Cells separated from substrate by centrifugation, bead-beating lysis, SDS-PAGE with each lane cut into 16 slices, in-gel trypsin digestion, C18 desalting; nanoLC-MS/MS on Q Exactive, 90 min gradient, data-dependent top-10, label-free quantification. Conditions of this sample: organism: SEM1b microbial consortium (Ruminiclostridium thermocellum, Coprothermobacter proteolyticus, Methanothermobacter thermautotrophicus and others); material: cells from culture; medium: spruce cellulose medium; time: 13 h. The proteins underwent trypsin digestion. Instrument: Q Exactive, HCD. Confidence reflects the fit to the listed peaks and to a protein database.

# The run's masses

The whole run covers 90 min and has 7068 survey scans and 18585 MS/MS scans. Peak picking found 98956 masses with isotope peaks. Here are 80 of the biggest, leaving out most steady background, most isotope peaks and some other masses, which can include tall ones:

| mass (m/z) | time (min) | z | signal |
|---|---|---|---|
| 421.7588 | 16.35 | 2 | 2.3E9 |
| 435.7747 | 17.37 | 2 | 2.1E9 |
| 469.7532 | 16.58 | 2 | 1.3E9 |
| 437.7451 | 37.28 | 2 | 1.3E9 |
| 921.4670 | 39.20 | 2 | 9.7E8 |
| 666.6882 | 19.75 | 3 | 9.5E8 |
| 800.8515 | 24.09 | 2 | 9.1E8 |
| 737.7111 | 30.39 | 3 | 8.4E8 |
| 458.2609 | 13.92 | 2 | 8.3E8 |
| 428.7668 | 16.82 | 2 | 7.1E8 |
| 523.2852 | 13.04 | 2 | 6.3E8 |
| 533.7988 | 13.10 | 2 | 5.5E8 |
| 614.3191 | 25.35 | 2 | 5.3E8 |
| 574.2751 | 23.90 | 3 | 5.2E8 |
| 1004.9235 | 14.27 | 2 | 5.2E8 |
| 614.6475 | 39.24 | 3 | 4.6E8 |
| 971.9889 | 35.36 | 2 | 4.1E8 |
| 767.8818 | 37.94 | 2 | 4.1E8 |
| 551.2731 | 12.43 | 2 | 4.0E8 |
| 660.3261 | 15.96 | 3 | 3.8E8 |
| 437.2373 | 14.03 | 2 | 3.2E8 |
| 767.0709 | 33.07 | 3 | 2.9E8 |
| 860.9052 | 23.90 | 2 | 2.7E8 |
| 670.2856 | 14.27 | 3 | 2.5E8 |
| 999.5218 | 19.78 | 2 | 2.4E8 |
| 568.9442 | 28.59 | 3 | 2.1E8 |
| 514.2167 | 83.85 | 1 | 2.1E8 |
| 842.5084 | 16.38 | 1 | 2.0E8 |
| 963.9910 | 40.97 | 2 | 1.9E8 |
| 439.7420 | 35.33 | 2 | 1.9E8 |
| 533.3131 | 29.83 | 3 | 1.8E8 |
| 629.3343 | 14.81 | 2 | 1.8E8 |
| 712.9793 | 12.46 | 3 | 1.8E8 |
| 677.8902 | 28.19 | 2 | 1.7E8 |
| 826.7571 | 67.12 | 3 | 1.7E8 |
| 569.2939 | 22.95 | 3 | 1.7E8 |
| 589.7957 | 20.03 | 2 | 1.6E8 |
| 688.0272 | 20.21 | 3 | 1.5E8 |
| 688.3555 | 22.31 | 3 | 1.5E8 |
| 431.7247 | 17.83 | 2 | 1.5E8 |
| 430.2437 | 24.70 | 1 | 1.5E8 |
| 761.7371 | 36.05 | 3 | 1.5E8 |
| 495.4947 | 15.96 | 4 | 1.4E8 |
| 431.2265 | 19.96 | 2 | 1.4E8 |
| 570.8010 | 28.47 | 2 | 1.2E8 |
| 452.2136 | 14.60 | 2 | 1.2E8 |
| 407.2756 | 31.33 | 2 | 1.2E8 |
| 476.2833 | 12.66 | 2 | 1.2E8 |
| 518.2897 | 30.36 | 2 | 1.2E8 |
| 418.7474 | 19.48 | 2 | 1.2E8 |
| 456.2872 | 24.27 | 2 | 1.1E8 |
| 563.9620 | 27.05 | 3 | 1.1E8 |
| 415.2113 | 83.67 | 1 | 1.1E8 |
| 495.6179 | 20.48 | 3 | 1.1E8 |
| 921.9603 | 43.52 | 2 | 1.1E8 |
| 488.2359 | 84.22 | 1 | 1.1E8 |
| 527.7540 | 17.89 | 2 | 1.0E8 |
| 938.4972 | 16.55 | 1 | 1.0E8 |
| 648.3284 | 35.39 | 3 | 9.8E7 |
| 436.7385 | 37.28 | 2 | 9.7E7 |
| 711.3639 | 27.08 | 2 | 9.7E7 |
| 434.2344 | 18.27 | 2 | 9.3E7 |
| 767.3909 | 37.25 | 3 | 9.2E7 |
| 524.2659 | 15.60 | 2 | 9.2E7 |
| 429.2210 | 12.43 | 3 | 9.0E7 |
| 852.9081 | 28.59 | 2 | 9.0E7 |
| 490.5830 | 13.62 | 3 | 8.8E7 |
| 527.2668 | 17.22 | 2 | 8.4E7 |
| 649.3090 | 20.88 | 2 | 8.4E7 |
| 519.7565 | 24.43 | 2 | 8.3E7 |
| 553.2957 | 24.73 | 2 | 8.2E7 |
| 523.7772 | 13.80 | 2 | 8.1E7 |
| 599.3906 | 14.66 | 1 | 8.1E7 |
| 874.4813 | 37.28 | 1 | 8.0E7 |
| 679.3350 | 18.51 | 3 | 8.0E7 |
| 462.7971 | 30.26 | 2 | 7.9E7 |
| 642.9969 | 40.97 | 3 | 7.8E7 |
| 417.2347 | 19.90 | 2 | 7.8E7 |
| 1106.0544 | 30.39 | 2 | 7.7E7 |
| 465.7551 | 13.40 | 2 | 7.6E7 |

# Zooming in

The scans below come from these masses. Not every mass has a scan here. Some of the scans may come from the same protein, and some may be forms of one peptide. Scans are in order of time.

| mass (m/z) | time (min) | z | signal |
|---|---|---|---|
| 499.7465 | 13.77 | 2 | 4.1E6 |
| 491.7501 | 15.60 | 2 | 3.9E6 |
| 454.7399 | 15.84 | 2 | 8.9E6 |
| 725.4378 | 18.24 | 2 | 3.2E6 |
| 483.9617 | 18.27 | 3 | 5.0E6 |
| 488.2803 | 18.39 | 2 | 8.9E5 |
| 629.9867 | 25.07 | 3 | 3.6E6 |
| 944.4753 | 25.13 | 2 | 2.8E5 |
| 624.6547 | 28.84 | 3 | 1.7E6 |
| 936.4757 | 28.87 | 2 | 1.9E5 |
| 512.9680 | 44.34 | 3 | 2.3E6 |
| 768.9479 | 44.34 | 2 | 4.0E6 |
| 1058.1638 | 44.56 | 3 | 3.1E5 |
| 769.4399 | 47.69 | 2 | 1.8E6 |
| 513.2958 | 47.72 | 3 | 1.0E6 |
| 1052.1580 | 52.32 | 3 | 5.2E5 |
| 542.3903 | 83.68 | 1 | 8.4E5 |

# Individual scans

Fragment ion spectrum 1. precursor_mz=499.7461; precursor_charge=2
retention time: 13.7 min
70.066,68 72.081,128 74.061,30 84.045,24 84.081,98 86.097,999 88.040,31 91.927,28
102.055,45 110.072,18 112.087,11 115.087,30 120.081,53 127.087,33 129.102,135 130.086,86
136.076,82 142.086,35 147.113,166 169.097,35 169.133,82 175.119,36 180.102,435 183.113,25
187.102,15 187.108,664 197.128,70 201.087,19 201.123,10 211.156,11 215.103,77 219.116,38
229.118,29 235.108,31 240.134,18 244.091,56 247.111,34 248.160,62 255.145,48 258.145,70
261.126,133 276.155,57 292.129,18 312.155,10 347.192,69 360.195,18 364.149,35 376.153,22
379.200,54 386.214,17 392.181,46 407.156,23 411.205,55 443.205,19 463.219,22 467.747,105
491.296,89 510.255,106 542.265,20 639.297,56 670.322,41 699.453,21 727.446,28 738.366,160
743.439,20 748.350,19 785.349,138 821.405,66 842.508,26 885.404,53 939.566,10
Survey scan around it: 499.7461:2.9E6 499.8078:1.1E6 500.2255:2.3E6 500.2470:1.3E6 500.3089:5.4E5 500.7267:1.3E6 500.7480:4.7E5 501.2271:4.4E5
Top candidate: IM[+15.9949]VEYAEK 99%
Fragment matches:
| m/z | ion |
|---|---|
| 147.11 | y1 |
| 276.16 | y2 |
| 347.19 | y3 |
| 510.26 | y4 |
| 639.30 | y5 |
| 738.37 | y6 |
| 885.40 | y7 |
| 443.21 | y7²⁺ |
| 261.13 | b2 |
| 360.20 | b3 |
| 129.10 | y1-H2O |
| 130.09 | y1-NH3 |
| 258.15 | y2-H2O |
| 821.41 | y7-CH4SO |
| 411.21 | y7-CH4SO²⁺ |
| 197.13 | b2-CH4SO |
| 467.75 | prec-CH4SO²⁺ |
| 364.15 | int(EYA) |
| 376.15 | int(M[+15.9949]VE) |
| 392.18 | int(VEY) |
| 463.22 | int(VEYA) |
| 72.08 | immonium V |
| 84.05 | immonium E-H2O |
| 84.08 | immonium K-NH3 |
| 86.10 | immonium L/I |
| 102.06 | immonium E |
| 136.08 | immonium Y |

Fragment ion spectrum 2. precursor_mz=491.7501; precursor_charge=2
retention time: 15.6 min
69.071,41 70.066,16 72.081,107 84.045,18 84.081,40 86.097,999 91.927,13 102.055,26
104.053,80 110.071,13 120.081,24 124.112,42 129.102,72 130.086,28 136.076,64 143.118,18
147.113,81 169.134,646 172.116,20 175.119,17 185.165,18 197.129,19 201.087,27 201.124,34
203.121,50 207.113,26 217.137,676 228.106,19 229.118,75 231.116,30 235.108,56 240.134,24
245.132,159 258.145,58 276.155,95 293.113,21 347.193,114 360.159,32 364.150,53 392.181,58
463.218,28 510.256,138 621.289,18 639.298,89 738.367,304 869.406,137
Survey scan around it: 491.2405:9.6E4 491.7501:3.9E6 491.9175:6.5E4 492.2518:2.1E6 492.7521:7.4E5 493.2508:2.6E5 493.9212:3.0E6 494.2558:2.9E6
Against scan 1, this peptide measures about 15.99 Da lighter. Recurring here: that scan's y1, y2, y3, y4, y5 and y6. Moved by the same mass: that scan's b2 to 245.13, y7 to 869.41.
Top candidate: IMVEYAEK 99%
Fragment matches:
| m/z | ion |
|---|---|
| 147.11 | y1 |
| 276.16 | y2 |
| 347.19 | y3 |
| 510.26 | y4 |
| 639.30 | y5 |
| 738.37 | y6 |
| 869.41 | y7 |
| 245.13 | b2 |
| 129.10 | y1-H2O |
| 130.09 | y1-NH3 |
| 258.15 | y2-H2O |
| 621.29 | y5-H2O |
| 217.14 | a2 |
| 201.09 | int(AE) |
| 201.12 | int(VE-CO) |
| 203.12 | int(MV-CO) |
| 207.11 | int(YA-CO) |
| 229.12 | int(VE) |
| 231.12 | int(MV) |
| 235.11 | int(YA) |
| 293.11 | int(EY) |
| 360.16 | int(MVE) |
| 364.15 | int(EYA) |
| 392.18 | int(VEY) |
| 463.22 | int(VEYA) |
| 72.08 | immonium V |
| 84.05 | immonium E-H2O |
| 84.08 | immonium K-NH3 |
| 86.10 | immonium L/I |
| 102.06 | immonium E |
| 104.05 | immonium M |
| 136.08 | immonium Y |

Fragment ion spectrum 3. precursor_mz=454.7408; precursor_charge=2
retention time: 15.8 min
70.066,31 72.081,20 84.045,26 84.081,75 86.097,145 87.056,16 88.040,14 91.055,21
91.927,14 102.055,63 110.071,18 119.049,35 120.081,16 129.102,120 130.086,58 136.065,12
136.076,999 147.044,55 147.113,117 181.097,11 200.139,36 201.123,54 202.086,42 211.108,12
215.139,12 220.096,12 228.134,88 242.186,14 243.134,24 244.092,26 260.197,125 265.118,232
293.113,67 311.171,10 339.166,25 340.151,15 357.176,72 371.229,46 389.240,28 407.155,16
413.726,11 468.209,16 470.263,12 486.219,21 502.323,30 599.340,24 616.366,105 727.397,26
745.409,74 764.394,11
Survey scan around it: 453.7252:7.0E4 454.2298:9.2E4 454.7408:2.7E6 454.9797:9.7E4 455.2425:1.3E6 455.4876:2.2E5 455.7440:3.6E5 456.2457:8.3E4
Top candidate: YENLELK 99%
Fragment matches:
| m/z | ion |
|---|---|
| 147.11 | y1 |
| 260.20 | y2 |
| 389.24 | y3 |
| 502.32 | y4 |
| 616.37 | y5 |
| 745.41 | y6 |
| 293.11 | b2 |
| 407.16 | b3 |
| 129.10 | y1-H2O |
| 130.09 | y1-NH3 |
| 242.19 | y2-H2O |
| 371.23 | y3-H2O |
| 599.34 | y5-NH3 |
| 727.40 | y6-H2O |
| 265.12 | a2 |
| 200.14 | int(NL-CO) |
| 215.14 | int(LE-CO) |
| 228.13 | int(NL) |
| 243.13 | int(LE) |
| 244.09 | int(EN) |
| 339.17 | int(ENL-H2O) |
| 357.18 | int(ENL) |
| 470.26 | int(NLEL) |
| 486.22 | int(ENLE) |
| 84.05 | immonium E-H2O |
| 84.08 | immonium K-NH3 |
| 86.10 | immonium L/I |
| 87.06 | immonium N |
| 102.06 | immonium E |
| 136.08 | immonium Y |

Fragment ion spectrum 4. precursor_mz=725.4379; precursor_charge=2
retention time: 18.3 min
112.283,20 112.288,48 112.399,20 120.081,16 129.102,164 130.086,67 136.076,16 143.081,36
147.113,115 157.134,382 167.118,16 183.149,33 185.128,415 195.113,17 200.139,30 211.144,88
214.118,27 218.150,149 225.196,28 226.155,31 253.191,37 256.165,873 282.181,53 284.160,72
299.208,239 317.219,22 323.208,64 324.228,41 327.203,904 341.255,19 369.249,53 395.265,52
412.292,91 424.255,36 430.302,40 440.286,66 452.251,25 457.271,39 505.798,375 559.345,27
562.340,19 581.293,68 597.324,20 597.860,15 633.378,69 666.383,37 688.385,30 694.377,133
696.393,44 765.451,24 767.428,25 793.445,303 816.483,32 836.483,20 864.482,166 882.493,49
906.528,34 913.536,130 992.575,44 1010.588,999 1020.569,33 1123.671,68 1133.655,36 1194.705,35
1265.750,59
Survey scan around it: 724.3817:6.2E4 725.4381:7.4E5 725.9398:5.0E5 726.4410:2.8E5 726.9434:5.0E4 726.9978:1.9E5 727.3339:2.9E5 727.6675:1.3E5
Top candidate: AIAALPPKEELVAK 99%
Fragment matches:
| m/z | ion |
|---|---|
| 147.11 | y1 |
| 218.15 | y2 |
| 317.22 | y3 |
| 430.30 | y4 |
| 559.35 | y5 |
| 688.39 | y6 |
| 816.48 | y7 |
| 913.54 | y8 |
| 457.27 | y8²⁺ |
| 1010.59 | y9 |
| 505.80 | y9²⁺ |
| 1123.67 | y10 |
| 562.34 | y10²⁺ |
| 1194.71 | y11 |
| 597.86 | y11²⁺ |
| 1265.75 | y12 |
| 633.38 | y12²⁺ |
| 185.13 | b2 |
| 256.17 | b3 |
| 327.20 | b4 |
| 440.29 | b5 |
| 1020.57 | b10 |
| 1133.66 | b11 |
| 129.10 | y1-H2O |
| 130.09 | y1-NH3 |
| 200.14 | y2-H2O |
| 299.21 | y3-H2O |
| 412.29 | y4-H2O |
| 992.58 | y9-H2O |
| 167.12 | b2-H2O |
| 157.13 | a2 |
| 143.08 | int(AA) |
| 183.15 | int(LP-CO) |
| 195.11 | int(PP) |
| 211.14 | int(LP) |
| 226.16 | int(PK) |
| 282.18 | int(ALP) |
| 323.21 | int(PPK) |
| 369.25 | int(IAAL) |
| 452.25 | int(PPKE) |
| 581.29 | int(PPKEE) |
| 597.32 | int(PKEEL) |
| 694.38 | int(PPKEEL) |
| 696.39 | int(PKEELV) |

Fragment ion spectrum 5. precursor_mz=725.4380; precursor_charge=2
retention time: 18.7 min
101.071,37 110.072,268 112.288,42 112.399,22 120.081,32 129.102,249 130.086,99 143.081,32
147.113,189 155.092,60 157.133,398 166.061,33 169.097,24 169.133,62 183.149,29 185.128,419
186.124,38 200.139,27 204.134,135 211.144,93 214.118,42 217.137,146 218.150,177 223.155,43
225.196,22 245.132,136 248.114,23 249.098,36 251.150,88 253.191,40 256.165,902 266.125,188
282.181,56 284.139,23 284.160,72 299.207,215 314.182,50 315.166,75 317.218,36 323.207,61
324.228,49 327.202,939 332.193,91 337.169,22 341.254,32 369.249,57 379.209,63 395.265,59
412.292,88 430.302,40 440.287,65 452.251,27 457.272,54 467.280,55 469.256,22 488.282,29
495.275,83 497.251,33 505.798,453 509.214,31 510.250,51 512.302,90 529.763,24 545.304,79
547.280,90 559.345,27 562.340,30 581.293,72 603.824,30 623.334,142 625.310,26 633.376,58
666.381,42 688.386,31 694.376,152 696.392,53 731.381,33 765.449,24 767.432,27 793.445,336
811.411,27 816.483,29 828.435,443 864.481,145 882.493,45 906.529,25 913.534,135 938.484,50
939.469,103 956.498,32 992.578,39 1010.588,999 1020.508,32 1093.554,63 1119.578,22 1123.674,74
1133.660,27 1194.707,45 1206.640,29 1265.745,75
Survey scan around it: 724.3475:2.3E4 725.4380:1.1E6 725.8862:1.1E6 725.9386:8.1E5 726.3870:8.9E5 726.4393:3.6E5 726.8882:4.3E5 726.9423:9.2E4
The same precursor as scan 4 and at about the same time. The peaks in common include scan 4's y8²⁺, y9, y9²⁺, y10, y10²⁺, y11, y12 and y12²⁺.
Top candidate: AIAALPPKEELVAK 99%
Fragment matches:
| m/z | ion |
|---|---|
| 147.11 | y1 |
| 218.15 | y2 |
| 317.22 | y3 |
| 430.30 | y4 |
| 559.35 | y5 |
| 688.39 | y6 |
| 816.48 | y7 |
| 913.53 | y8 |
| 457.27 | y8²⁺ |
| 1010.59 | y9 |
| 505.80 | y9²⁺ |
| 1123.67 | y10 |
| 562.34 | y10²⁺ |
| 1194.71 | y11 |
| 1265.75 | y12 |
| 633.38 | y12²⁺ |
| 185.13 | b2 |
| 256.17 | b3 |
| 327.20 | b4 |
| 440.29 | b5 |
| 1133.66 | b11 |
| 129.10 | y1-H2O |
| 130.09 | y1-NH3 |
| 200.14 | y2-H2O |
| 299.21 | y3-H2O |
| 412.29 | y4-H2O |
| 992.58 | y9-H2O |
| 157.13 | a2 |
| 143.08 | int(AA) |
| 183.15 | int(LP-CO) |
| 211.14 | int(LP) |
| 282.18 | int(ALP) |
| 323.21 | int(PPK) |
| 369.25 | int(IAAL) |
| 452.25 | int(PPKE) |
| 581.29 | int(PPKEE) |
| 694.38 | int(PPKEEL) |
| 696.39 | int(PKEELV) |
Probably mixed in: IMIHQPWGGVQGK, charge 2, m/z 725.89; its peaks: y2 204.13, b2 245.13, y3 332.19, y5 488.28, b4 495.28, y6 545.30, b5 623.33, y7 731.38, y8 828.44, y9 956.50, b9 1020.51, y10 1093.55, b10 1119.58, y11 1206.64

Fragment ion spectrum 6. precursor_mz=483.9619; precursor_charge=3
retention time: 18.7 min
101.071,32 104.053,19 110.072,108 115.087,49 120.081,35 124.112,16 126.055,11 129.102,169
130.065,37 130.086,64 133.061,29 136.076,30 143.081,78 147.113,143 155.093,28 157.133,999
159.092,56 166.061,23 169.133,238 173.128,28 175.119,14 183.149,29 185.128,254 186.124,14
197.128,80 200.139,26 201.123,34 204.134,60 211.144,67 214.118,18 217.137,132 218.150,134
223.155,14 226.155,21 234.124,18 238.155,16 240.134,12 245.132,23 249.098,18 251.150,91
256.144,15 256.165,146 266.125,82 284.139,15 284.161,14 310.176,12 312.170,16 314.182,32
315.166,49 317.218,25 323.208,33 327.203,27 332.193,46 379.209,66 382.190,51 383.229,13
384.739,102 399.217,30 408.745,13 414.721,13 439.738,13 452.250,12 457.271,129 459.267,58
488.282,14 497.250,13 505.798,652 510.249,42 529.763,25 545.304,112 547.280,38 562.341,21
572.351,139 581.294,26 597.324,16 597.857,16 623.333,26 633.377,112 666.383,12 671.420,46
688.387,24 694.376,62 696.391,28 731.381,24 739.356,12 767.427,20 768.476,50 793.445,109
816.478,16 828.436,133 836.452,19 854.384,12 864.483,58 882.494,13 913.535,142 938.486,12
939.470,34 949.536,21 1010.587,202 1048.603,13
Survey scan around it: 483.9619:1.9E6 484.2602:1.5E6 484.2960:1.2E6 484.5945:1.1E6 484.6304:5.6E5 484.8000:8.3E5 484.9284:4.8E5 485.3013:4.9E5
Same neutral mass as scan 5, in a different charge state and at about the same time. Shared peaks include scan 5's y6, y7, y8, y8²⁺, y9, y9²⁺, y10²⁺ and y12²⁺.
Top candidate: AIAALPPKEELVAK 99%
Fragment matches:
| m/z | ion |
|---|---|
| 147.11 | y1 |
| 218.15 | y2 |
| 317.22 | y3 |
| 688.39 | y6 |
| 816.48 | y7 |
| 408.75 | y7²⁺ |
| 913.54 | y8 |
| 457.27 | y8²⁺ |
| 1010.59 | y9 |
| 505.80 | y9²⁺ |
| 562.34 | y10²⁺ |
| 597.86 | y11²⁺ |
| 633.38 | y12²⁺ |
| 185.13 | b2 |
| 256.17 | b3 |
| 327.20 | b4 |
| 129.10 | y1-H2O |
| 130.09 | y1-NH3 |
| 200.14 | y2-H2O |
| 201.12 | y2-NH3 |
| 238.16 | b3-H2O |
| 157.13 | a2 |
| 115.09 | int(AA-CO) |
| 143.08 | int(AA) |
| 183.15 | int(LP-CO) |
| 211.14 | int(LP) |
| 226.16 | int(PK) |
| 323.21 | int(PPK) |
| 452.25 | int(PPKE) |
| 581.29 | int(PPKEE) |
| 597.32 | int(PKEEL) |
| 694.38 | int(PPKEEL) |
| 696.39 | int(PKEELV) |
Probably mixed in: IMIHQPWGGVQGK, charge 3, m/z 484.26; its peaks: y2 204.13, b2 245.13, y3 332.19, y5 488.28, y6 545.30, b5 623.33, y7 731.38, y8 828.44

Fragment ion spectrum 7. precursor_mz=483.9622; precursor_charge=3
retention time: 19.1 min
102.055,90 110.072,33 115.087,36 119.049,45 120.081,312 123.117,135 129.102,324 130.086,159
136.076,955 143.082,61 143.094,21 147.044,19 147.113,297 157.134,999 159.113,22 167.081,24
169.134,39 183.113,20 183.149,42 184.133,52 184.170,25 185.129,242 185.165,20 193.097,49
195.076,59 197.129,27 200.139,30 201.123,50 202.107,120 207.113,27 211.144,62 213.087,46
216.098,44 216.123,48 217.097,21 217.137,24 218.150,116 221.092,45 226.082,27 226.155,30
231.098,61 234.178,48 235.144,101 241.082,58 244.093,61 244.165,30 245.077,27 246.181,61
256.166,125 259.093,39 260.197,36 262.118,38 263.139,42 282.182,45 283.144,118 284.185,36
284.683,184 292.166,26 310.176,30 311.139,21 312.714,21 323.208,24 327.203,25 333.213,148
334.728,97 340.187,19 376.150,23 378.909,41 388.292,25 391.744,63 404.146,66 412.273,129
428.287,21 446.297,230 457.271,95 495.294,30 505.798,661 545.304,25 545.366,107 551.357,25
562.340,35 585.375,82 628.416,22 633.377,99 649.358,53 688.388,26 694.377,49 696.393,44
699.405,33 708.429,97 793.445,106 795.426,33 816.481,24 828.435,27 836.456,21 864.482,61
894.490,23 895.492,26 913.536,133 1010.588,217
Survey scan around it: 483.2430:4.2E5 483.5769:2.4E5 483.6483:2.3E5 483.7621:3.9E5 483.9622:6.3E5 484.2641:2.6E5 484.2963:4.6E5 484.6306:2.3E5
Same precursor as scan 6 and at about the same time. Recurring here: that scan's y6, y7, y8, y8²⁺, y9, y9²⁺, y10²⁺ and y12²⁺.
Top candidate: AIAALPPKEELVAK 99%
Fragment matches:
| m/z | ion |
|---|---|
| 147.11 | y1 |
| 218.15 | y2 |
| 159.11 | y3²⁺ |
| 688.39 | y6 |
| 816.48 | y7 |
| 913.54 | y8 |
| 457.27 | y8²⁺ |
| 1010.59 | y9 |
| 505.80 | y9²⁺ |
| 562.34 | y10²⁺ |
| 633.38 | y12²⁺ |
| 185.13 | b2 |
| 256.17 | b3 |
| 327.20 | b4 |
| 129.10 | y1-H2O |
| 130.09 | y1-NH3 |
| 200.14 | y2-H2O |
| 201.12 | y2-NH3 |
| 157.13 | a2 |
| 282.18 | int(ALP) |
| 323.21 | int(PPK) |
| 694.38 | int(PPKEEL) |
| 696.39 | int(PKEELV) |
| 102.06 | immonium E |

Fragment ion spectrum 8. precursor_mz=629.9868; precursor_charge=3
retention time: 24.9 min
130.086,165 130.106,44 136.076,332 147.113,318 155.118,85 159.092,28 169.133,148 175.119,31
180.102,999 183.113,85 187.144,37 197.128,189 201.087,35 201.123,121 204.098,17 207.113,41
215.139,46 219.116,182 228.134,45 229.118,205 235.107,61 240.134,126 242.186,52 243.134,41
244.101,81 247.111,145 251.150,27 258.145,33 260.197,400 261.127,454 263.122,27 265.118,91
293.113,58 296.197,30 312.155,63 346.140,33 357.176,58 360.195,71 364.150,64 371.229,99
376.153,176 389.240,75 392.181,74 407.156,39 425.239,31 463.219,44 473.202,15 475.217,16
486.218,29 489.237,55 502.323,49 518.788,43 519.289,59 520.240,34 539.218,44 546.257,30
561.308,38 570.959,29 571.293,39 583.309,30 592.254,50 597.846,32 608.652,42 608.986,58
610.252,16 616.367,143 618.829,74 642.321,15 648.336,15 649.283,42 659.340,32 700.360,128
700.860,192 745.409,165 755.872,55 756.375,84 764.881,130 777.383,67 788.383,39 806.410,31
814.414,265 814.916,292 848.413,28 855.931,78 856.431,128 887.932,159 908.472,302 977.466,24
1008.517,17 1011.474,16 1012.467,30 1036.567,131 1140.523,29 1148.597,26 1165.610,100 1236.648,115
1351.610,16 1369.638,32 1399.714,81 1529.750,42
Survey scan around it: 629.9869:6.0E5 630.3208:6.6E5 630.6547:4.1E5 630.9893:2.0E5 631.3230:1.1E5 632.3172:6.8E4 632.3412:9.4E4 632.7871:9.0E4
Compared with scan 1, this peptide measures about 889.46 Da heavier. Shared peaks include that scan's b2, b3 and y1. Moved by the same mass, divided by the ion's charge: that scan's y2 to 1165.61 (y9 here), y3 to 1236.65 (y10 here), y4 to 1399.71 (y11 here), y7²⁺ to 887.93 (y14²⁺ here).
Top candidate: IM[+15.9949]VEYAEKYENLELK 99%
Fragment matches:
| m/z | ion |
|---|---|
| 147.11 | y1 |
| 260.20 | y2 |
| 389.24 | y3 |
| 502.32 | y4 |
| 616.37 | y5 |
| 745.41 | y6 |
| 908.47 | y7 |
| 1036.57 | y8 |
| 518.79 | y8²⁺ |
| 1165.61 | y9 |
| 583.31 | y9²⁺ |
| 1236.65 | y10 |
| 618.83 | y10²⁺ |
| 1399.71 | y11 |
| 700.36 | y11²⁺ |
| 764.88 | y12²⁺ |
| 814.41 | y13²⁺ |
| 887.93 | y14²⁺ |
| 261.13 | b2 |
| 360.20 | b3 |
| 489.24 | b4 |
| 130.09 | y1-NH3 |
| 242.19 | y2-H2O |
| 371.23 | y3-H2O |
| 755.87 | y12-H2O²⁺ |
| 855.93 | y14-CH4SO²⁺ |
| 197.13 | b2-CH4SO |
| 296.20 | b3-CH4SO |
| 425.24 | b4-CH4SO |
| 659.34 | b6-CH4SO |
| 788.38 | b7-CH4SO |
| 608.65 | prec-CH4SO³⁺ |
| 201.09 | int(AE) |
| 201.12 | int(VE-CO) |
| 207.11 | int(YA-CO) |
| 215.14 | int(LE-CO) |
| 219.12 | int(M[+15.9949]V-CO) |
| 228.13 | int(NL) |
| 229.12 | int(VE) |
| 235.11 | int(YA) |
| 240.13 | int(EK-H2O) |
| 243.13 | int(LE) |
| 247.11 | int(M[+15.9949]V) |
| 258.15 | int(EK) |
| 265.12 | int(EY-CO) |
| 293.11 | int(EY) |
| 346.14 | int(EYA-H2O) |
| 357.18 | int(ENL) |
| 364.15 | int(EYA) |
| 376.15 | int(M[+15.9949]VE) |
| 392.18 | int(VEY) |
| 407.16 | int(YEN) |
| 463.22 | int(VEYA) |
| 486.22 | int(ENLE) |
| 520.24 | int(YENL) |
| 539.22 | int(M[+15.9949]VEY) |
| 136.08 | immonium Y |
| 608.99 | prec-CH4SO³⁺ iso1 |
| 700.86 | y11²⁺ iso1 |
| 756.38 | y12-H2O²⁺ iso1 |
| 814.92 | y13²⁺ iso1 |
| 856.43 | y14-CH4SO²⁺ iso1 |

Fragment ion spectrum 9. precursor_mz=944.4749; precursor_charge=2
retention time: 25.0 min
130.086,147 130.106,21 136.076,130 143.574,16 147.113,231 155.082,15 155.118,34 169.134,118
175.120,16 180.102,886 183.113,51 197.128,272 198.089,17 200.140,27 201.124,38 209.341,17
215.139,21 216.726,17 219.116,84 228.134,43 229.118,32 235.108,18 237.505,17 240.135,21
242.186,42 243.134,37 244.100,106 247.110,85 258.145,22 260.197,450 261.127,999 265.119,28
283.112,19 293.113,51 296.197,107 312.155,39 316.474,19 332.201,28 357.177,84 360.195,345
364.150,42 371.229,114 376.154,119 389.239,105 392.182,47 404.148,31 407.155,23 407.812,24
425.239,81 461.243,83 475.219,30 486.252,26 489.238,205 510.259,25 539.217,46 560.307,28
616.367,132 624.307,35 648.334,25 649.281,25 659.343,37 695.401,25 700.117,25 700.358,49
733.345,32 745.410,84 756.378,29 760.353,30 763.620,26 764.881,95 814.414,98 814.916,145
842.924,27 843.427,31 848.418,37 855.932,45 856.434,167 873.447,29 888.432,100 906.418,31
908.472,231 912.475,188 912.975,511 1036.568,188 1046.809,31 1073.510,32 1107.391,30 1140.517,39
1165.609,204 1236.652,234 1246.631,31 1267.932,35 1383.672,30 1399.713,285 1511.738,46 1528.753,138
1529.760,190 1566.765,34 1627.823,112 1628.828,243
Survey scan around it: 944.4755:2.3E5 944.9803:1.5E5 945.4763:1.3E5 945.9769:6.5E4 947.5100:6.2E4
Same neutral mass as scan 8, in a different charge state and at about the same time. Shared peaks include scan 8's y7, y8, y9, y10, y11, y11²⁺, y12²⁺ and y13²⁺.
Top candidate: IM[+15.9949]VEYAEKYENLELK 99%
Fragment matches:
| m/z | ion |
|---|---|
| 147.11 | y1 |
| 260.20 | y2 |
| 389.24 | y3 |
| 616.37 | y5 |
| 745.41 | y6 |
| 908.47 | y7 |
| 1036.57 | y8 |
| 1165.61 | y9 |
| 1236.65 | y10 |
| 1399.71 | y11 |
| 700.36 | y11²⁺ |
| 1528.75 | y12 |
| 764.88 | y12²⁺ |
| 1627.82 | y13 |
| 814.41 | y13²⁺ |
| 261.13 | b2 |
| 360.20 | b3 |
| 489.24 | b4 |
| 130.09 | y1-NH3 |
| 242.19 | y2-H2O |
| 371.23 | y3-H2O |
| 1511.74 | y12-NH3 |
| 197.13 | b2-CH4SO |
| 296.20 | b3-CH4SO |
| 425.24 | b4-CH4SO |
| 659.34 | b6-CH4SO |
| 332.20 | a3 |
| 461.24 | a4 |
| 912.48 | prec-CH4SO²⁺ |
| 200.14 | int(NL-CO) |
| 201.12 | int(VE-CO) |
| 215.14 | int(LE-CO) |
| 219.12 | int(M[+15.9949]V-CO) |
| 228.13 | int(NL) |
| 229.12 | int(VE) |
| 235.11 | int(YA) |
| 240.14 | int(EK-H2O) |
| 243.13 | int(LE) |
| 247.11 | int(M[+15.9949]V) |
| 258.15 | int(EK) |
| 265.12 | int(EY-CO) |
| 293.11 | int(EY) |
| 357.18 | int(ENL) |
| 364.15 | int(EYA) |
| 376.15 | int(M[+15.9949]VE) |
| 392.18 | int(VEY) |
| 407.16 | int(YEN) |
| 539.22 | int(M[+15.9949]VEY) |
| 136.08 | immonium Y |
| 814.92 | y13²⁺ iso1 |
| 1529.76 | y12 iso1 |

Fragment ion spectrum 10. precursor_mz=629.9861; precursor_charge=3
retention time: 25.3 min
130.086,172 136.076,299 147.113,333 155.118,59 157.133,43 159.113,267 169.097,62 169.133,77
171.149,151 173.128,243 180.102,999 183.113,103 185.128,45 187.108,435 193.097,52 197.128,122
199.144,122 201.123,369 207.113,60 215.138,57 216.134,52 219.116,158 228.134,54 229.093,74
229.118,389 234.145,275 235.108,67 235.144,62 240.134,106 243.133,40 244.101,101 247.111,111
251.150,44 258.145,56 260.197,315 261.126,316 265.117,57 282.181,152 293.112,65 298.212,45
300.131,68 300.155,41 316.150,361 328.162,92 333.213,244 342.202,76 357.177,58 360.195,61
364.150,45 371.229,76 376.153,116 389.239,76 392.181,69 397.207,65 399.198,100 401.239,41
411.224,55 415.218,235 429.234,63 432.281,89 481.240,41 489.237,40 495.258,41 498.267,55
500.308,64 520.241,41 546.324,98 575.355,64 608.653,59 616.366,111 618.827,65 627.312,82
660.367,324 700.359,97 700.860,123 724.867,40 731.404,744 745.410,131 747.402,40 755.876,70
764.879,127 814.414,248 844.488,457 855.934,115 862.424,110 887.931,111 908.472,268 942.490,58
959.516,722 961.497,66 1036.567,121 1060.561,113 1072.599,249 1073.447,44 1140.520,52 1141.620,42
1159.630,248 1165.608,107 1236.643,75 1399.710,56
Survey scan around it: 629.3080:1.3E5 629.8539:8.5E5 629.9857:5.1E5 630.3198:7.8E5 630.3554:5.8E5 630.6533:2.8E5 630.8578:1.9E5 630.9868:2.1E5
The same neutral mass as scan 9, in a different charge state and at about the same time. Recurring here: scan 9's y7, y8, y9, y10, y11, y11²⁺, y12²⁺ and y13²⁺.
Top candidate: IM[+15.9949]VEYAEKYENLELK 99%
Fragment matches:
| m/z | ion |
|---|---|
| 147.11 | y1 |
| 260.20 | y2 |
| 389.24 | y3 |
| 616.37 | y5 |
| 745.41 | y6 |
| 908.47 | y7 |
| 1036.57 | y8 |
| 1165.61 | y9 |
| 1236.64 | y10 |
| 618.83 | y10²⁺ |
| 1399.71 | y11 |
| 700.36 | y11²⁺ |
| 764.88 | y12²⁺ |
| 814.41 | y13²⁺ |
| 887.93 | y14²⁺ |
| 261.13 | b2 |
| 360.20 | b3 |
| 489.24 | b4 |
| 130.09 | y1-NH3 |
| 371.23 | y3-H2O |
| 755.88 | y12-H2O²⁺ |
| 855.93 | y14-CH4SO²⁺ |
| 197.13 | b2-CH4SO |
| 608.65 | prec-CH4SO³⁺ |
| 357.18 | int(ENL) |
| 364.15 | int(EYA) |
| 376.15 | int(M[+15.9949]VE) |
| 392.18 | int(VEY) |
| 520.24 | int(YENL) |
| 136.08 | immonium Y |
| 700.86 | y11²⁺ iso1 |

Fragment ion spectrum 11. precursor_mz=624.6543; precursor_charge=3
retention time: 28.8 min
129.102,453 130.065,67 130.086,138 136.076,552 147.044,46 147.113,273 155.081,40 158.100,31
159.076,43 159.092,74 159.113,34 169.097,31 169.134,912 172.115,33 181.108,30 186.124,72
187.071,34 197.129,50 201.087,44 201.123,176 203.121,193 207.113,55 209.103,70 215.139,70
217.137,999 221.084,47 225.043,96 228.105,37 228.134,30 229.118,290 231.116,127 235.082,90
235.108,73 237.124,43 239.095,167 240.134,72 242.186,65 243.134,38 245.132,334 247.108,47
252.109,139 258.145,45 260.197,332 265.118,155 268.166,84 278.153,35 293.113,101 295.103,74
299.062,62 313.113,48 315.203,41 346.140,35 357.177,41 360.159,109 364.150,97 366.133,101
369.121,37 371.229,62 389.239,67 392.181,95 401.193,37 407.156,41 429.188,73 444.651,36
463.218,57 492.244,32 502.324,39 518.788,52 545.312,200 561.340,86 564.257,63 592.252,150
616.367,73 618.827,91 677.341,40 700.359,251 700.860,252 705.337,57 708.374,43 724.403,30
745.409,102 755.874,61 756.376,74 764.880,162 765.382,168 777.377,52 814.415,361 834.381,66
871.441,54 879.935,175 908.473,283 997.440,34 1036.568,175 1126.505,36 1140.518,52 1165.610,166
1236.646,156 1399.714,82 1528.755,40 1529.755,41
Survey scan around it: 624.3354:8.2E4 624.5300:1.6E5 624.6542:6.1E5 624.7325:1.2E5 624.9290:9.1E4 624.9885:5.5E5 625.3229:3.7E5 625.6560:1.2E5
Against scan 9, this peptide measures about 15.99 Da lighter. The peaks in common include that scan's y8, y9, y10, y11, y11²⁺, y12, y12²⁺ and y13²⁺. Moved by the same mass: that scan's b2 to 245.13.
Top candidate: IMVEYAEKYENLELK 99%
Fragment matches:
| m/z | ion |
|---|---|
| 147.11 | y1 |
| 260.20 | y2 |
| 389.24 | y3 |
| 502.32 | y4 |
| 616.37 | y5 |
| 745.41 | y6 |
| 908.47 | y7 |
| 1036.57 | y8 |
| 518.79 | y8²⁺ |
| 1165.61 | y9 |
| 1236.65 | y10 |
| 618.83 | y10²⁺ |
| 1399.71 | y11 |
| 700.36 | y11²⁺ |
| 1528.76 | y12 |
| 764.88 | y12²⁺ |
| 814.42 | y13²⁺ |
| 879.94 | y14²⁺ |
| 245.13 | b2 |
| 129.10 | y1-H2O |
| 130.09 | y1-NH3 |
| 242.19 | y2-H2O |
| 371.23 | y3-H2O |
| 755.87 | y12-H2O²⁺ |
| 217.14 | a2 |
| 201.09 | int(AE) |
| 201.12 | int(VE-CO) |
| 203.12 | int(MV-CO) |
| 207.11 | int(YA-CO) |
| 215.14 | int(LE-CO) |
| 228.13 | int(NL) |
| 229.12 | int(VE) |
| 231.12 | int(MV) |
| 235.11 | int(YA) |
| 240.13 | int(EK-H2O) |
| 243.13 | int(LE) |
| 258.15 | int(EK) |
| 265.12 | int(EY-CO) |
| 293.11 | int(EY) |
| 346.14 | int(EYA-H2O) |
| 357.18 | int(ENL) |
| 360.16 | int(MVE) |
| 364.15 | int(EYA) |
| 392.18 | int(VEY) |
| 407.16 | int(YEN) |
| 463.22 | int(VEYA) |
| 492.24 | int(YAEK) |
| 136.08 | immonium Y |
| 700.86 | y11²⁺ iso1 |
| 756.38 | y12-H2O²⁺ iso1 |
| 765.38 | y12²⁺ iso1 |
| 1529.76 | y12 iso1 |

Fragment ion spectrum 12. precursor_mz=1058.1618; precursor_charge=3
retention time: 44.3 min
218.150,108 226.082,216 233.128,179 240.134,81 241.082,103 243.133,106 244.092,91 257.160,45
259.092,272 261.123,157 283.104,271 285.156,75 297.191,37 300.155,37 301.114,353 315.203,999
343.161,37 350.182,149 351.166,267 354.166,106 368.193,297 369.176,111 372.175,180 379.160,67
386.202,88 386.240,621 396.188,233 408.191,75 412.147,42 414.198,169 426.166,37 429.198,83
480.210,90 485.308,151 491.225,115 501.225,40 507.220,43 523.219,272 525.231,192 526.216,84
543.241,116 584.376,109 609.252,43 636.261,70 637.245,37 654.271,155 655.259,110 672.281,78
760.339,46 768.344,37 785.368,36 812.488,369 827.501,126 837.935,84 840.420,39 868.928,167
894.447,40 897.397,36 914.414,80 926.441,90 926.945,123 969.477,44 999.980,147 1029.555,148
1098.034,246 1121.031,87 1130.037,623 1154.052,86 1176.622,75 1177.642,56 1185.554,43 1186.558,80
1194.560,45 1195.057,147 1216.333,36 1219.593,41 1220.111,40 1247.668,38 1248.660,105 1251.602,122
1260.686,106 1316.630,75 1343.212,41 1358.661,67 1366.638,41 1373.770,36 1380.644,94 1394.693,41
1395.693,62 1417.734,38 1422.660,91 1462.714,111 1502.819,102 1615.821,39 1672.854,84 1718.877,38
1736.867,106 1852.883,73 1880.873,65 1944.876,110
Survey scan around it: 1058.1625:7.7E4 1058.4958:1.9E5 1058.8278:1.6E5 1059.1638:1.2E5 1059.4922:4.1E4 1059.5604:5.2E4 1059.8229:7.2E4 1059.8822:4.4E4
Top candidate: ENGLEELEPYFN[+0.9840]GPTSM[+15.9949]AFSDKDVVAPAK 99%
Fragment matches:
| m/z | ion |
|---|---|
| 218.15 | y2 |
| 315.20 | y3 |
| 386.24 | y4 |
| 485.31 | y5 |
| 584.38 | y6 |
| 827.50 | y8 |
| 1029.56 | y10 |
| 1176.62 | y11 |
| 1247.67 | y12 |
| 1394.69 | y13 |
| 840.42 | y16²⁺ |
| 1736.87 | y17 |
| 868.93 | y17²⁺ |
| 926.44 | y18²⁺ |
| 999.98 | y19²⁺ |
| 1130.04 | y21²⁺ |
| 1194.56 | y22²⁺ |
| 244.09 | b2 |
| 301.11 | b3 |
| 414.20 | b4 |
| 543.24 | b5 |
| 672.28 | b6 |
| 785.37 | b7 |
| 914.41 | b8 |
| 297.19 | y3-H2O |
| 1417.73 | y14-CH4SO |
| 1672.85 | y17-CH4SO |
| 894.45 | y18-CH4SO²⁺ |
| 1098.03 | y21-CH4SO²⁺ |
| 1121.03 | y21-H2O²⁺ |
| 1185.55 | y22-H2O²⁺ |
| 226.08 | b2-H2O |
| 283.10 | b3-H2O |
| 396.19 | b4-H2O |
| 525.23 | b5-H2O |
| 526.22 | b5-NH3 |
| 654.27 | b6-H2O |
| 655.26 | b6-NH3 |
| 768.34 | b7-NH3 |
| 386.20 | a4 |
| 233.13 | int(PY-CO) |
| 240.13 | int(APA) |
| 241.08 | int(EE-H2O) |
| 243.13 | int(LE) |
| 259.09 | int(EE) |
| 261.12 | int(PY) |
| 285.16 | int(NGL) |
| 300.16 | int(GLE) |
| 343.16 | int(GPTS) |
| 354.17 | int(LEE-H2O) |
| 372.18 | int(LEE) |
| 408.19 | int(PYF) |
| 426.17 | int(YFN[+0.9840]) |
| 429.20 | int(GLEE) |
| 523.22 | int(PYFN[+0.9840]) |
| 926.95 | y18²⁺ iso1 |
| 1395.69 | y13 iso1 |

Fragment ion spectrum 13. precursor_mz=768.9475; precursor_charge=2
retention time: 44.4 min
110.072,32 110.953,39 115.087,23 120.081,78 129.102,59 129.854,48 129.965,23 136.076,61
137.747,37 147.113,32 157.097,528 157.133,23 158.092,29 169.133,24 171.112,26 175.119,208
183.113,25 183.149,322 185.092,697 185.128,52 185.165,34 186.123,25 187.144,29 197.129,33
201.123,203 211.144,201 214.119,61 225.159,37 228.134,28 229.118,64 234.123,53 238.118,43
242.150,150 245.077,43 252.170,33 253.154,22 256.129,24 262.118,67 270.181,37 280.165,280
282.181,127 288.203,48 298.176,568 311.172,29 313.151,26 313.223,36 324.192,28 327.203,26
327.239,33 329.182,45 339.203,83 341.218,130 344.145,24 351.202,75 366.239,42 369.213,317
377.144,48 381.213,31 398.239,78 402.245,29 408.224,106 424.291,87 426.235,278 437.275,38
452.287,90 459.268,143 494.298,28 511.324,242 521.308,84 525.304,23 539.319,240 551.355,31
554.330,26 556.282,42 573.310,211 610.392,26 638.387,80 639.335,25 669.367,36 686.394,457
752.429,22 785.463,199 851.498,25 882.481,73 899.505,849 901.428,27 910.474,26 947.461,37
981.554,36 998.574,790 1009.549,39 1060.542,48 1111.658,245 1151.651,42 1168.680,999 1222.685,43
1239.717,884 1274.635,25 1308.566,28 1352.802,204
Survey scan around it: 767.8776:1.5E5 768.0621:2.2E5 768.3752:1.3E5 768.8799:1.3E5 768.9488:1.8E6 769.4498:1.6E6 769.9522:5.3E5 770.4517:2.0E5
Top candidate: SPIAGLVNVLNGNIR 99%
Fragment matches:
| m/z | ion |
|---|---|
| 175.12 | y1 |
| 288.20 | y2 |
| 402.25 | y3 |
| 459.27 | y4 |
| 573.31 | y5 |
| 686.39 | y6 |
| 785.46 | y7 |
| 899.51 | y8 |
| 998.57 | y9 |
| 1111.66 | y10 |
| 1168.68 | y11 |
| 1239.72 | y12 |
| 1352.80 | y13 |
| 185.09 | b2 |
| 298.18 | b3 |
| 369.21 | b4 |
| 426.24 | b5 |
| 539.32 | b6 |
| 638.39 | b7 |
| 752.43 | b8 |
| 851.50 | b9 |
| 158.09 | y1-NH3 |
| 556.28 | y5-NH3 |
| 669.37 | y6-NH3 |
| 882.48 | y8-NH3 |
| 981.55 | y9-NH3 |
| 1151.65 | y11-NH3 |
| 1222.69 | y12-NH3 |
| 280.17 | b3-H2O |
| 351.20 | b4-H2O |
| 408.22 | b5-H2O |
| 521.31 | b6-H2O |
| 157.10 | a2 |
| 270.18 | a3 |
| 341.22 | a4 |
| 398.24 | a5 |
| 511.32 | a6 |
| 610.39 | a7 |
| 157.13 | int(IA-CO) |
| 171.11 | int(GL) |
| 183.15 | int(PI-CO) |
| 185.13 | int(IA) |
| 186.12 | int(VN-CO) |
| 211.14 | int(PI) |
| 214.12 | int(VN) |
| 228.13 | int(LN) |
| 242.15 | int(IAG) |
| 282.18 | int(PIA) |
| 327.20 | int(LVN) |
| 339.20 | int(PIAG) |
| 452.29 | int(PIAGL) |
| 551.36 | int(PIAGLV) |

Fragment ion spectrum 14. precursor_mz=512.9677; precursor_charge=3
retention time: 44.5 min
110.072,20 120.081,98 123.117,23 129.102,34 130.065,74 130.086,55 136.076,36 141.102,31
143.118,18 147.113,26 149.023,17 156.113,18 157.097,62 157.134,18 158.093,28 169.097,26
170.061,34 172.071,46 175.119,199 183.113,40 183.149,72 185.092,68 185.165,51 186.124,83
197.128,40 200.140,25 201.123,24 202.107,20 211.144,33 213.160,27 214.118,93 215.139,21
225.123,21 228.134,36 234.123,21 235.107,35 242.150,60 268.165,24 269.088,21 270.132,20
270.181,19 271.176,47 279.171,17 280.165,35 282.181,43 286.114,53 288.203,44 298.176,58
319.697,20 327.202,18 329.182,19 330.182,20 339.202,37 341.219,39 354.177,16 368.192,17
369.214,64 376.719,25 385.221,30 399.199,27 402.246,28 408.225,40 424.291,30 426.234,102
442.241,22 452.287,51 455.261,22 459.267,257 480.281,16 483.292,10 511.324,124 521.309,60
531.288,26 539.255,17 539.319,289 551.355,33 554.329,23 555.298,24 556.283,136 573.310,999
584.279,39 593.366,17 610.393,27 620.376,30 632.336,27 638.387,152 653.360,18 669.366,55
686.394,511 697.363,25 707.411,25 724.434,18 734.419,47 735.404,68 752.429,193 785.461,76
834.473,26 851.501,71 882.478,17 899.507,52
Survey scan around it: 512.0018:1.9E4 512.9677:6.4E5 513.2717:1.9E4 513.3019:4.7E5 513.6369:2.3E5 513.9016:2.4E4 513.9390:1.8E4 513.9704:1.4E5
Same neutral mass as scan 13, in a different charge state and at about the same time. The peaks in common include scan 13's y1, y2, y3, y4, y5, y6, y7 and y8.
Top candidate: SPIAGLVNVLNGNIR 99%
Fragment matches:
| m/z | ion |
|---|---|
| 175.12 | y1 |
| 288.20 | y2 |
| 402.25 | y3 |
| 459.27 | y4 |
| 573.31 | y5 |
| 686.39 | y6 |
| 785.46 | y7 |
| 899.51 | y8 |
| 185.09 | b2 |
| 298.18 | b3 |
| 369.21 | b4 |
| 426.23 | b5 |
| 539.32 | b6 |
| 638.39 | b7 |
| 752.43 | b8 |
| 851.50 | b9 |
| 158.09 | y1-NH3 |
| 271.18 | y2-NH3 |
| 385.22 | y3-NH3 |
| 442.24 | y4-NH3 |
| 556.28 | y5-NH3 |
| 669.37 | y6-NH3 |
| 882.48 | y8-NH3 |
| 280.17 | b3-H2O |
| 408.23 | b5-H2O |
| 521.31 | b6-H2O |
| 620.38 | b7-H2O |
| 734.42 | b8-H2O |
| 735.40 | b8-NH3 |
| 834.47 | b9-NH3 |
| 157.10 | a2 |
| 270.18 | a3 |
| 341.22 | a4 |
| 511.32 | a6 |
| 610.39 | a7 |
| 724.43 | a8 |
| 172.07 | int(NG) |
| 183.15 | int(PI-CO) |
| 185.17 | int(LV-CO) |
| 186.12 | int(VN-CO) |
| 200.14 | int(LN-CO) |
| 211.14 | int(PI) |
| 213.16 | int(LV) |
| 214.12 | int(VN) |
| 228.13 | int(LN) |
| 242.15 | int(IAG) |
| 282.18 | int(PIA) |
| 286.11 | int(NGN) |
| 327.20 | int(LVN) |
| 339.20 | int(PIAG) |
| 399.20 | int(LNGN) |
| 452.29 | int(PIAGL) |
| 551.36 | int(PIAGLV) |

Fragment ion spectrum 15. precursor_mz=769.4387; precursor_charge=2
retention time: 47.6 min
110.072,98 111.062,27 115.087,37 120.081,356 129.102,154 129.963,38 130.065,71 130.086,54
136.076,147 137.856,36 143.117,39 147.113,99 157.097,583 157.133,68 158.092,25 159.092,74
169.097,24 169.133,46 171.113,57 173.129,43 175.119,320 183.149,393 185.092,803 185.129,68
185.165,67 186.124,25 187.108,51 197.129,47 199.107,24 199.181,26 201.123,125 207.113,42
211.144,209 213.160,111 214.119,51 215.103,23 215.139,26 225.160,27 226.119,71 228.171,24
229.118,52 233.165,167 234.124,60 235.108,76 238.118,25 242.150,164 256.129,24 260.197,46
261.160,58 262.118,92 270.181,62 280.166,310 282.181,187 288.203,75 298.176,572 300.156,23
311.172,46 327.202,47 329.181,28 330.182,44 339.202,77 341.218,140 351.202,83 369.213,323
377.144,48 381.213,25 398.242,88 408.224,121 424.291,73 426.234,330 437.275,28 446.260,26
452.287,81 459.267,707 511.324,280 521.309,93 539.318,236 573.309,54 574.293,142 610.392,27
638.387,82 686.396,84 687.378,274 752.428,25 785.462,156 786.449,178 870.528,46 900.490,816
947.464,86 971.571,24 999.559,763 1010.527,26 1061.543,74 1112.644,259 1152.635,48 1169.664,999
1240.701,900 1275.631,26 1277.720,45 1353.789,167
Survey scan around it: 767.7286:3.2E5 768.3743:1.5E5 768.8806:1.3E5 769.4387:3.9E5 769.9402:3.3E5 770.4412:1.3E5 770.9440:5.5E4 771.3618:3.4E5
Compared with scan 14, the neutral mass is about 0.98 Da heavier. The peaks in common include that scan's b4, b5, b6, b7, b8, y1, y2 and y4. Shifted by that mass: scan 14's y5 to 574.29, y6 to 687.38, y7 to 786.45, y8 to 900.49.
Top candidate: SPIAGLVNVLN[+0.9840]GNIR 99%
Fragment matches:
| m/z | ion |
|---|---|
| 175.12 | y1 |
| 288.20 | y2 |
| 459.27 | y4 |
| 574.29 | y5 |
| 687.38 | y6 |
| 786.45 | y7 |
| 900.49 | y8 |
| 999.56 | y9 |
| 1112.64 | y10 |
| 1169.66 | y11 |
| 1240.70 | y12 |
| 1353.79 | y13 |
| 185.09 | b2 |
| 298.18 | b3 |
| 369.21 | b4 |
| 426.23 | b5 |
| 539.32 | b6 |
| 638.39 | b7 |
| 752.43 | b8 |
| 158.09 | y1-NH3 |
| 1152.64 | y11-NH3 |
| 280.17 | b3-H2O |
| 351.20 | b4-H2O |
| 408.22 | b5-H2O |
| 521.31 | b6-H2O |
| 157.10 | a2 |
| 270.18 | a3 |
| 341.22 | a4 |
| 398.24 | a5 |
| 511.32 | a6 |
| 610.39 | a7 |
| 143.12 | int(GL-CO) |
| 157.13 | int(IA-CO) |
| 171.11 | int(GL) |
| 183.15 | int(PI-CO) |
| 185.13 | int(IA) |
| 185.17 | int(LV-CO) |
| 186.12 | int(VN-CO) |
| 201.12 | int(LN[+0.9840]-CO) |
| 211.14 | int(PI) |
| 213.16 | int(LV) |
| 214.12 | int(VN) |
| 229.12 | int(LN[+0.9840]) |
| 242.15 | int(IAG) |
| 282.18 | int(PIA) |
| 327.20 | int(LVN) |
| 339.20 | int(PIAG) |
| 452.29 | int(PIAGL) |

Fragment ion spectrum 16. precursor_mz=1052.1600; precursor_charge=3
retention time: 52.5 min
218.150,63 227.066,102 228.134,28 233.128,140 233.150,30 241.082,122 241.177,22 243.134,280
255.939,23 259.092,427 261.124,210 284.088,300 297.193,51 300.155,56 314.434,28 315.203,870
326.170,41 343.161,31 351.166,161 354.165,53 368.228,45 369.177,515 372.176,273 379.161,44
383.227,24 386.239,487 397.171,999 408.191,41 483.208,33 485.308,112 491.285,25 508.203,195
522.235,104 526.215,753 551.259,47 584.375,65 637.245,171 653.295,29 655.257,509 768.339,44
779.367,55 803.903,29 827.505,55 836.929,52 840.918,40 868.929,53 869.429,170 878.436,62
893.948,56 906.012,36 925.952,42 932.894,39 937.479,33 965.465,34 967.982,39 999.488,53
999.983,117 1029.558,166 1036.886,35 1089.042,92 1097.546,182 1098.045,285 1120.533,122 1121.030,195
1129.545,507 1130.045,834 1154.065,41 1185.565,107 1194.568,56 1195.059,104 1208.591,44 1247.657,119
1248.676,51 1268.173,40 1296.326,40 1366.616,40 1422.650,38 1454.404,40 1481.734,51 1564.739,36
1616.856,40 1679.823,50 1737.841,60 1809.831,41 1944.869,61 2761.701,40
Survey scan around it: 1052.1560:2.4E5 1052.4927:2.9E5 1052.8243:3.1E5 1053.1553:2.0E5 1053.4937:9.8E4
Compared with scan 12, the neutral mass is about 18.01 Da lighter. The peaks in common include that scan's y3, y4, y5, y6, y8, y10, y12 and y17²⁺.
Top candidate: EN[-17.0265]GLEELEPYFNGPTSM[+15.9949]AFSDKDVVAPAK 70%
Fragment matches:
| m/z | ion |
|---|---|
| 218.15 | y2 |
| 315.20 | y3 |
| 386.24 | y4 |
| 485.31 | y5 |
| 584.38 | y6 |
| 827.51 | y8 |
| 1029.56 | y10 |
| 1247.66 | y12 |
| 1481.73 | y14 |
| 1679.82 | y16 |
| 868.93 | y17²⁺ |
| 925.95 | y18²⁺ |
| 999.49 | y19²⁺ |
| 1129.55 | y21²⁺ |
| 227.07 | b2 |
| 284.09 | b3 |
| 397.17 | b4 |
| 526.22 | b5 |
| 655.26 | b6 |
| 768.34 | b7 |
| 297.19 | y3-H2O |
| 368.23 | y4-H2O |
| 836.93 | y17-CH4SO²⁺ |
| 893.95 | y18-CH4SO²⁺ |
| 1097.55 | y21-CH4SO²⁺ |
| 1120.53 | y21-H2O²⁺ |
| 1121.03 | y21-NH3²⁺ |
| 379.16 | b4-H2O |
| 508.20 | b5-H2O |
| 637.25 | b6-H2O |
| 369.18 | a4 |
| 233.13 | int(PY-CO) |
| 241.08 | int(EE-H2O) |
| 243.13 | int(LE) |
| 259.09 | int(EE) |
| 261.12 | int(PY) |
| 300.16 | int(GLE) |
| 343.16 | int(GPTS) |
| 354.17 | int(LEE-H2O) |
| 372.18 | int(LEE) |
| 408.19 | int(PYF) |
| 522.24 | int(PYFN) |
| 999.98 | y19²⁺ iso1 |
| 1098.05 | y21-CH4SO²⁺ iso1 |
| 1130.05 | y21²⁺ iso1 |

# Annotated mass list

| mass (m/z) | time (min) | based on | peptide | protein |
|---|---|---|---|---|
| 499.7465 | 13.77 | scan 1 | IM[+15.9949]VEYAEK | rplJ |
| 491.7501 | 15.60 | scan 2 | IMVEYAEK | rplJ |
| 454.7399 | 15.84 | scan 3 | YENLELK | rplJ |
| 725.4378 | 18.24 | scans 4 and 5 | AIAALPPKEELVAK | rplJ |
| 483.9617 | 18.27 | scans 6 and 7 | AIAALPPKEELVAK | rplJ |
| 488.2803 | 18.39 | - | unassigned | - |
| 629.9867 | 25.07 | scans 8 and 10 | IM[+15.9949]VEYAEKYENLELK | rplJ |
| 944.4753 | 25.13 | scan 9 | IM[+15.9949]VEYAEKYENLELK | rplJ |
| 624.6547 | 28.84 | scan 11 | IMVEYAEKYENLELK | rplJ |
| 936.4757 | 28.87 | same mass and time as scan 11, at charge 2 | IMVEYAEKYENLELK | rplJ |
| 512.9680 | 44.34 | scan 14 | SPIAGLVNVLNGNIR | rplJ |
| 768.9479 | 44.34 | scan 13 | SPIAGLVNVLNGNIR | rplJ |
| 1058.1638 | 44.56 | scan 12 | ENGLEELEPYFN[+0.9840]GPTSM[+15.9949]AFSDKDVVAPAK | rplJ |
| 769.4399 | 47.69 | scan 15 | SPIAGLVNVLN[+0.9840]GNIR | rplJ |
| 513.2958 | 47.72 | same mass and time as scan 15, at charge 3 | SPIAGLVNVLN[+0.9840]GNIR | rplJ |
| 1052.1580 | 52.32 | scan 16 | EN[-17.0265]GLEELEPYFNGPTSM[+15.9949]AFSDKDVVAPAK (uncertain) | rplJ, if the peptide is right |
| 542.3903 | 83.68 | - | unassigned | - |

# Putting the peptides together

- Scans 1, 2, 3, 4, 5, 6, 7, 8, 9, 10, 11, 12, 13, 14 and 15: 6 peptides of Large ribosomal subunit protein uL10 (rplJ, A3DIZ2, Acetivibrio thermocellus). These scans cover residues 68-111, 127-140 and 147-161 of its 178 residues. Scan 16 may belong here too.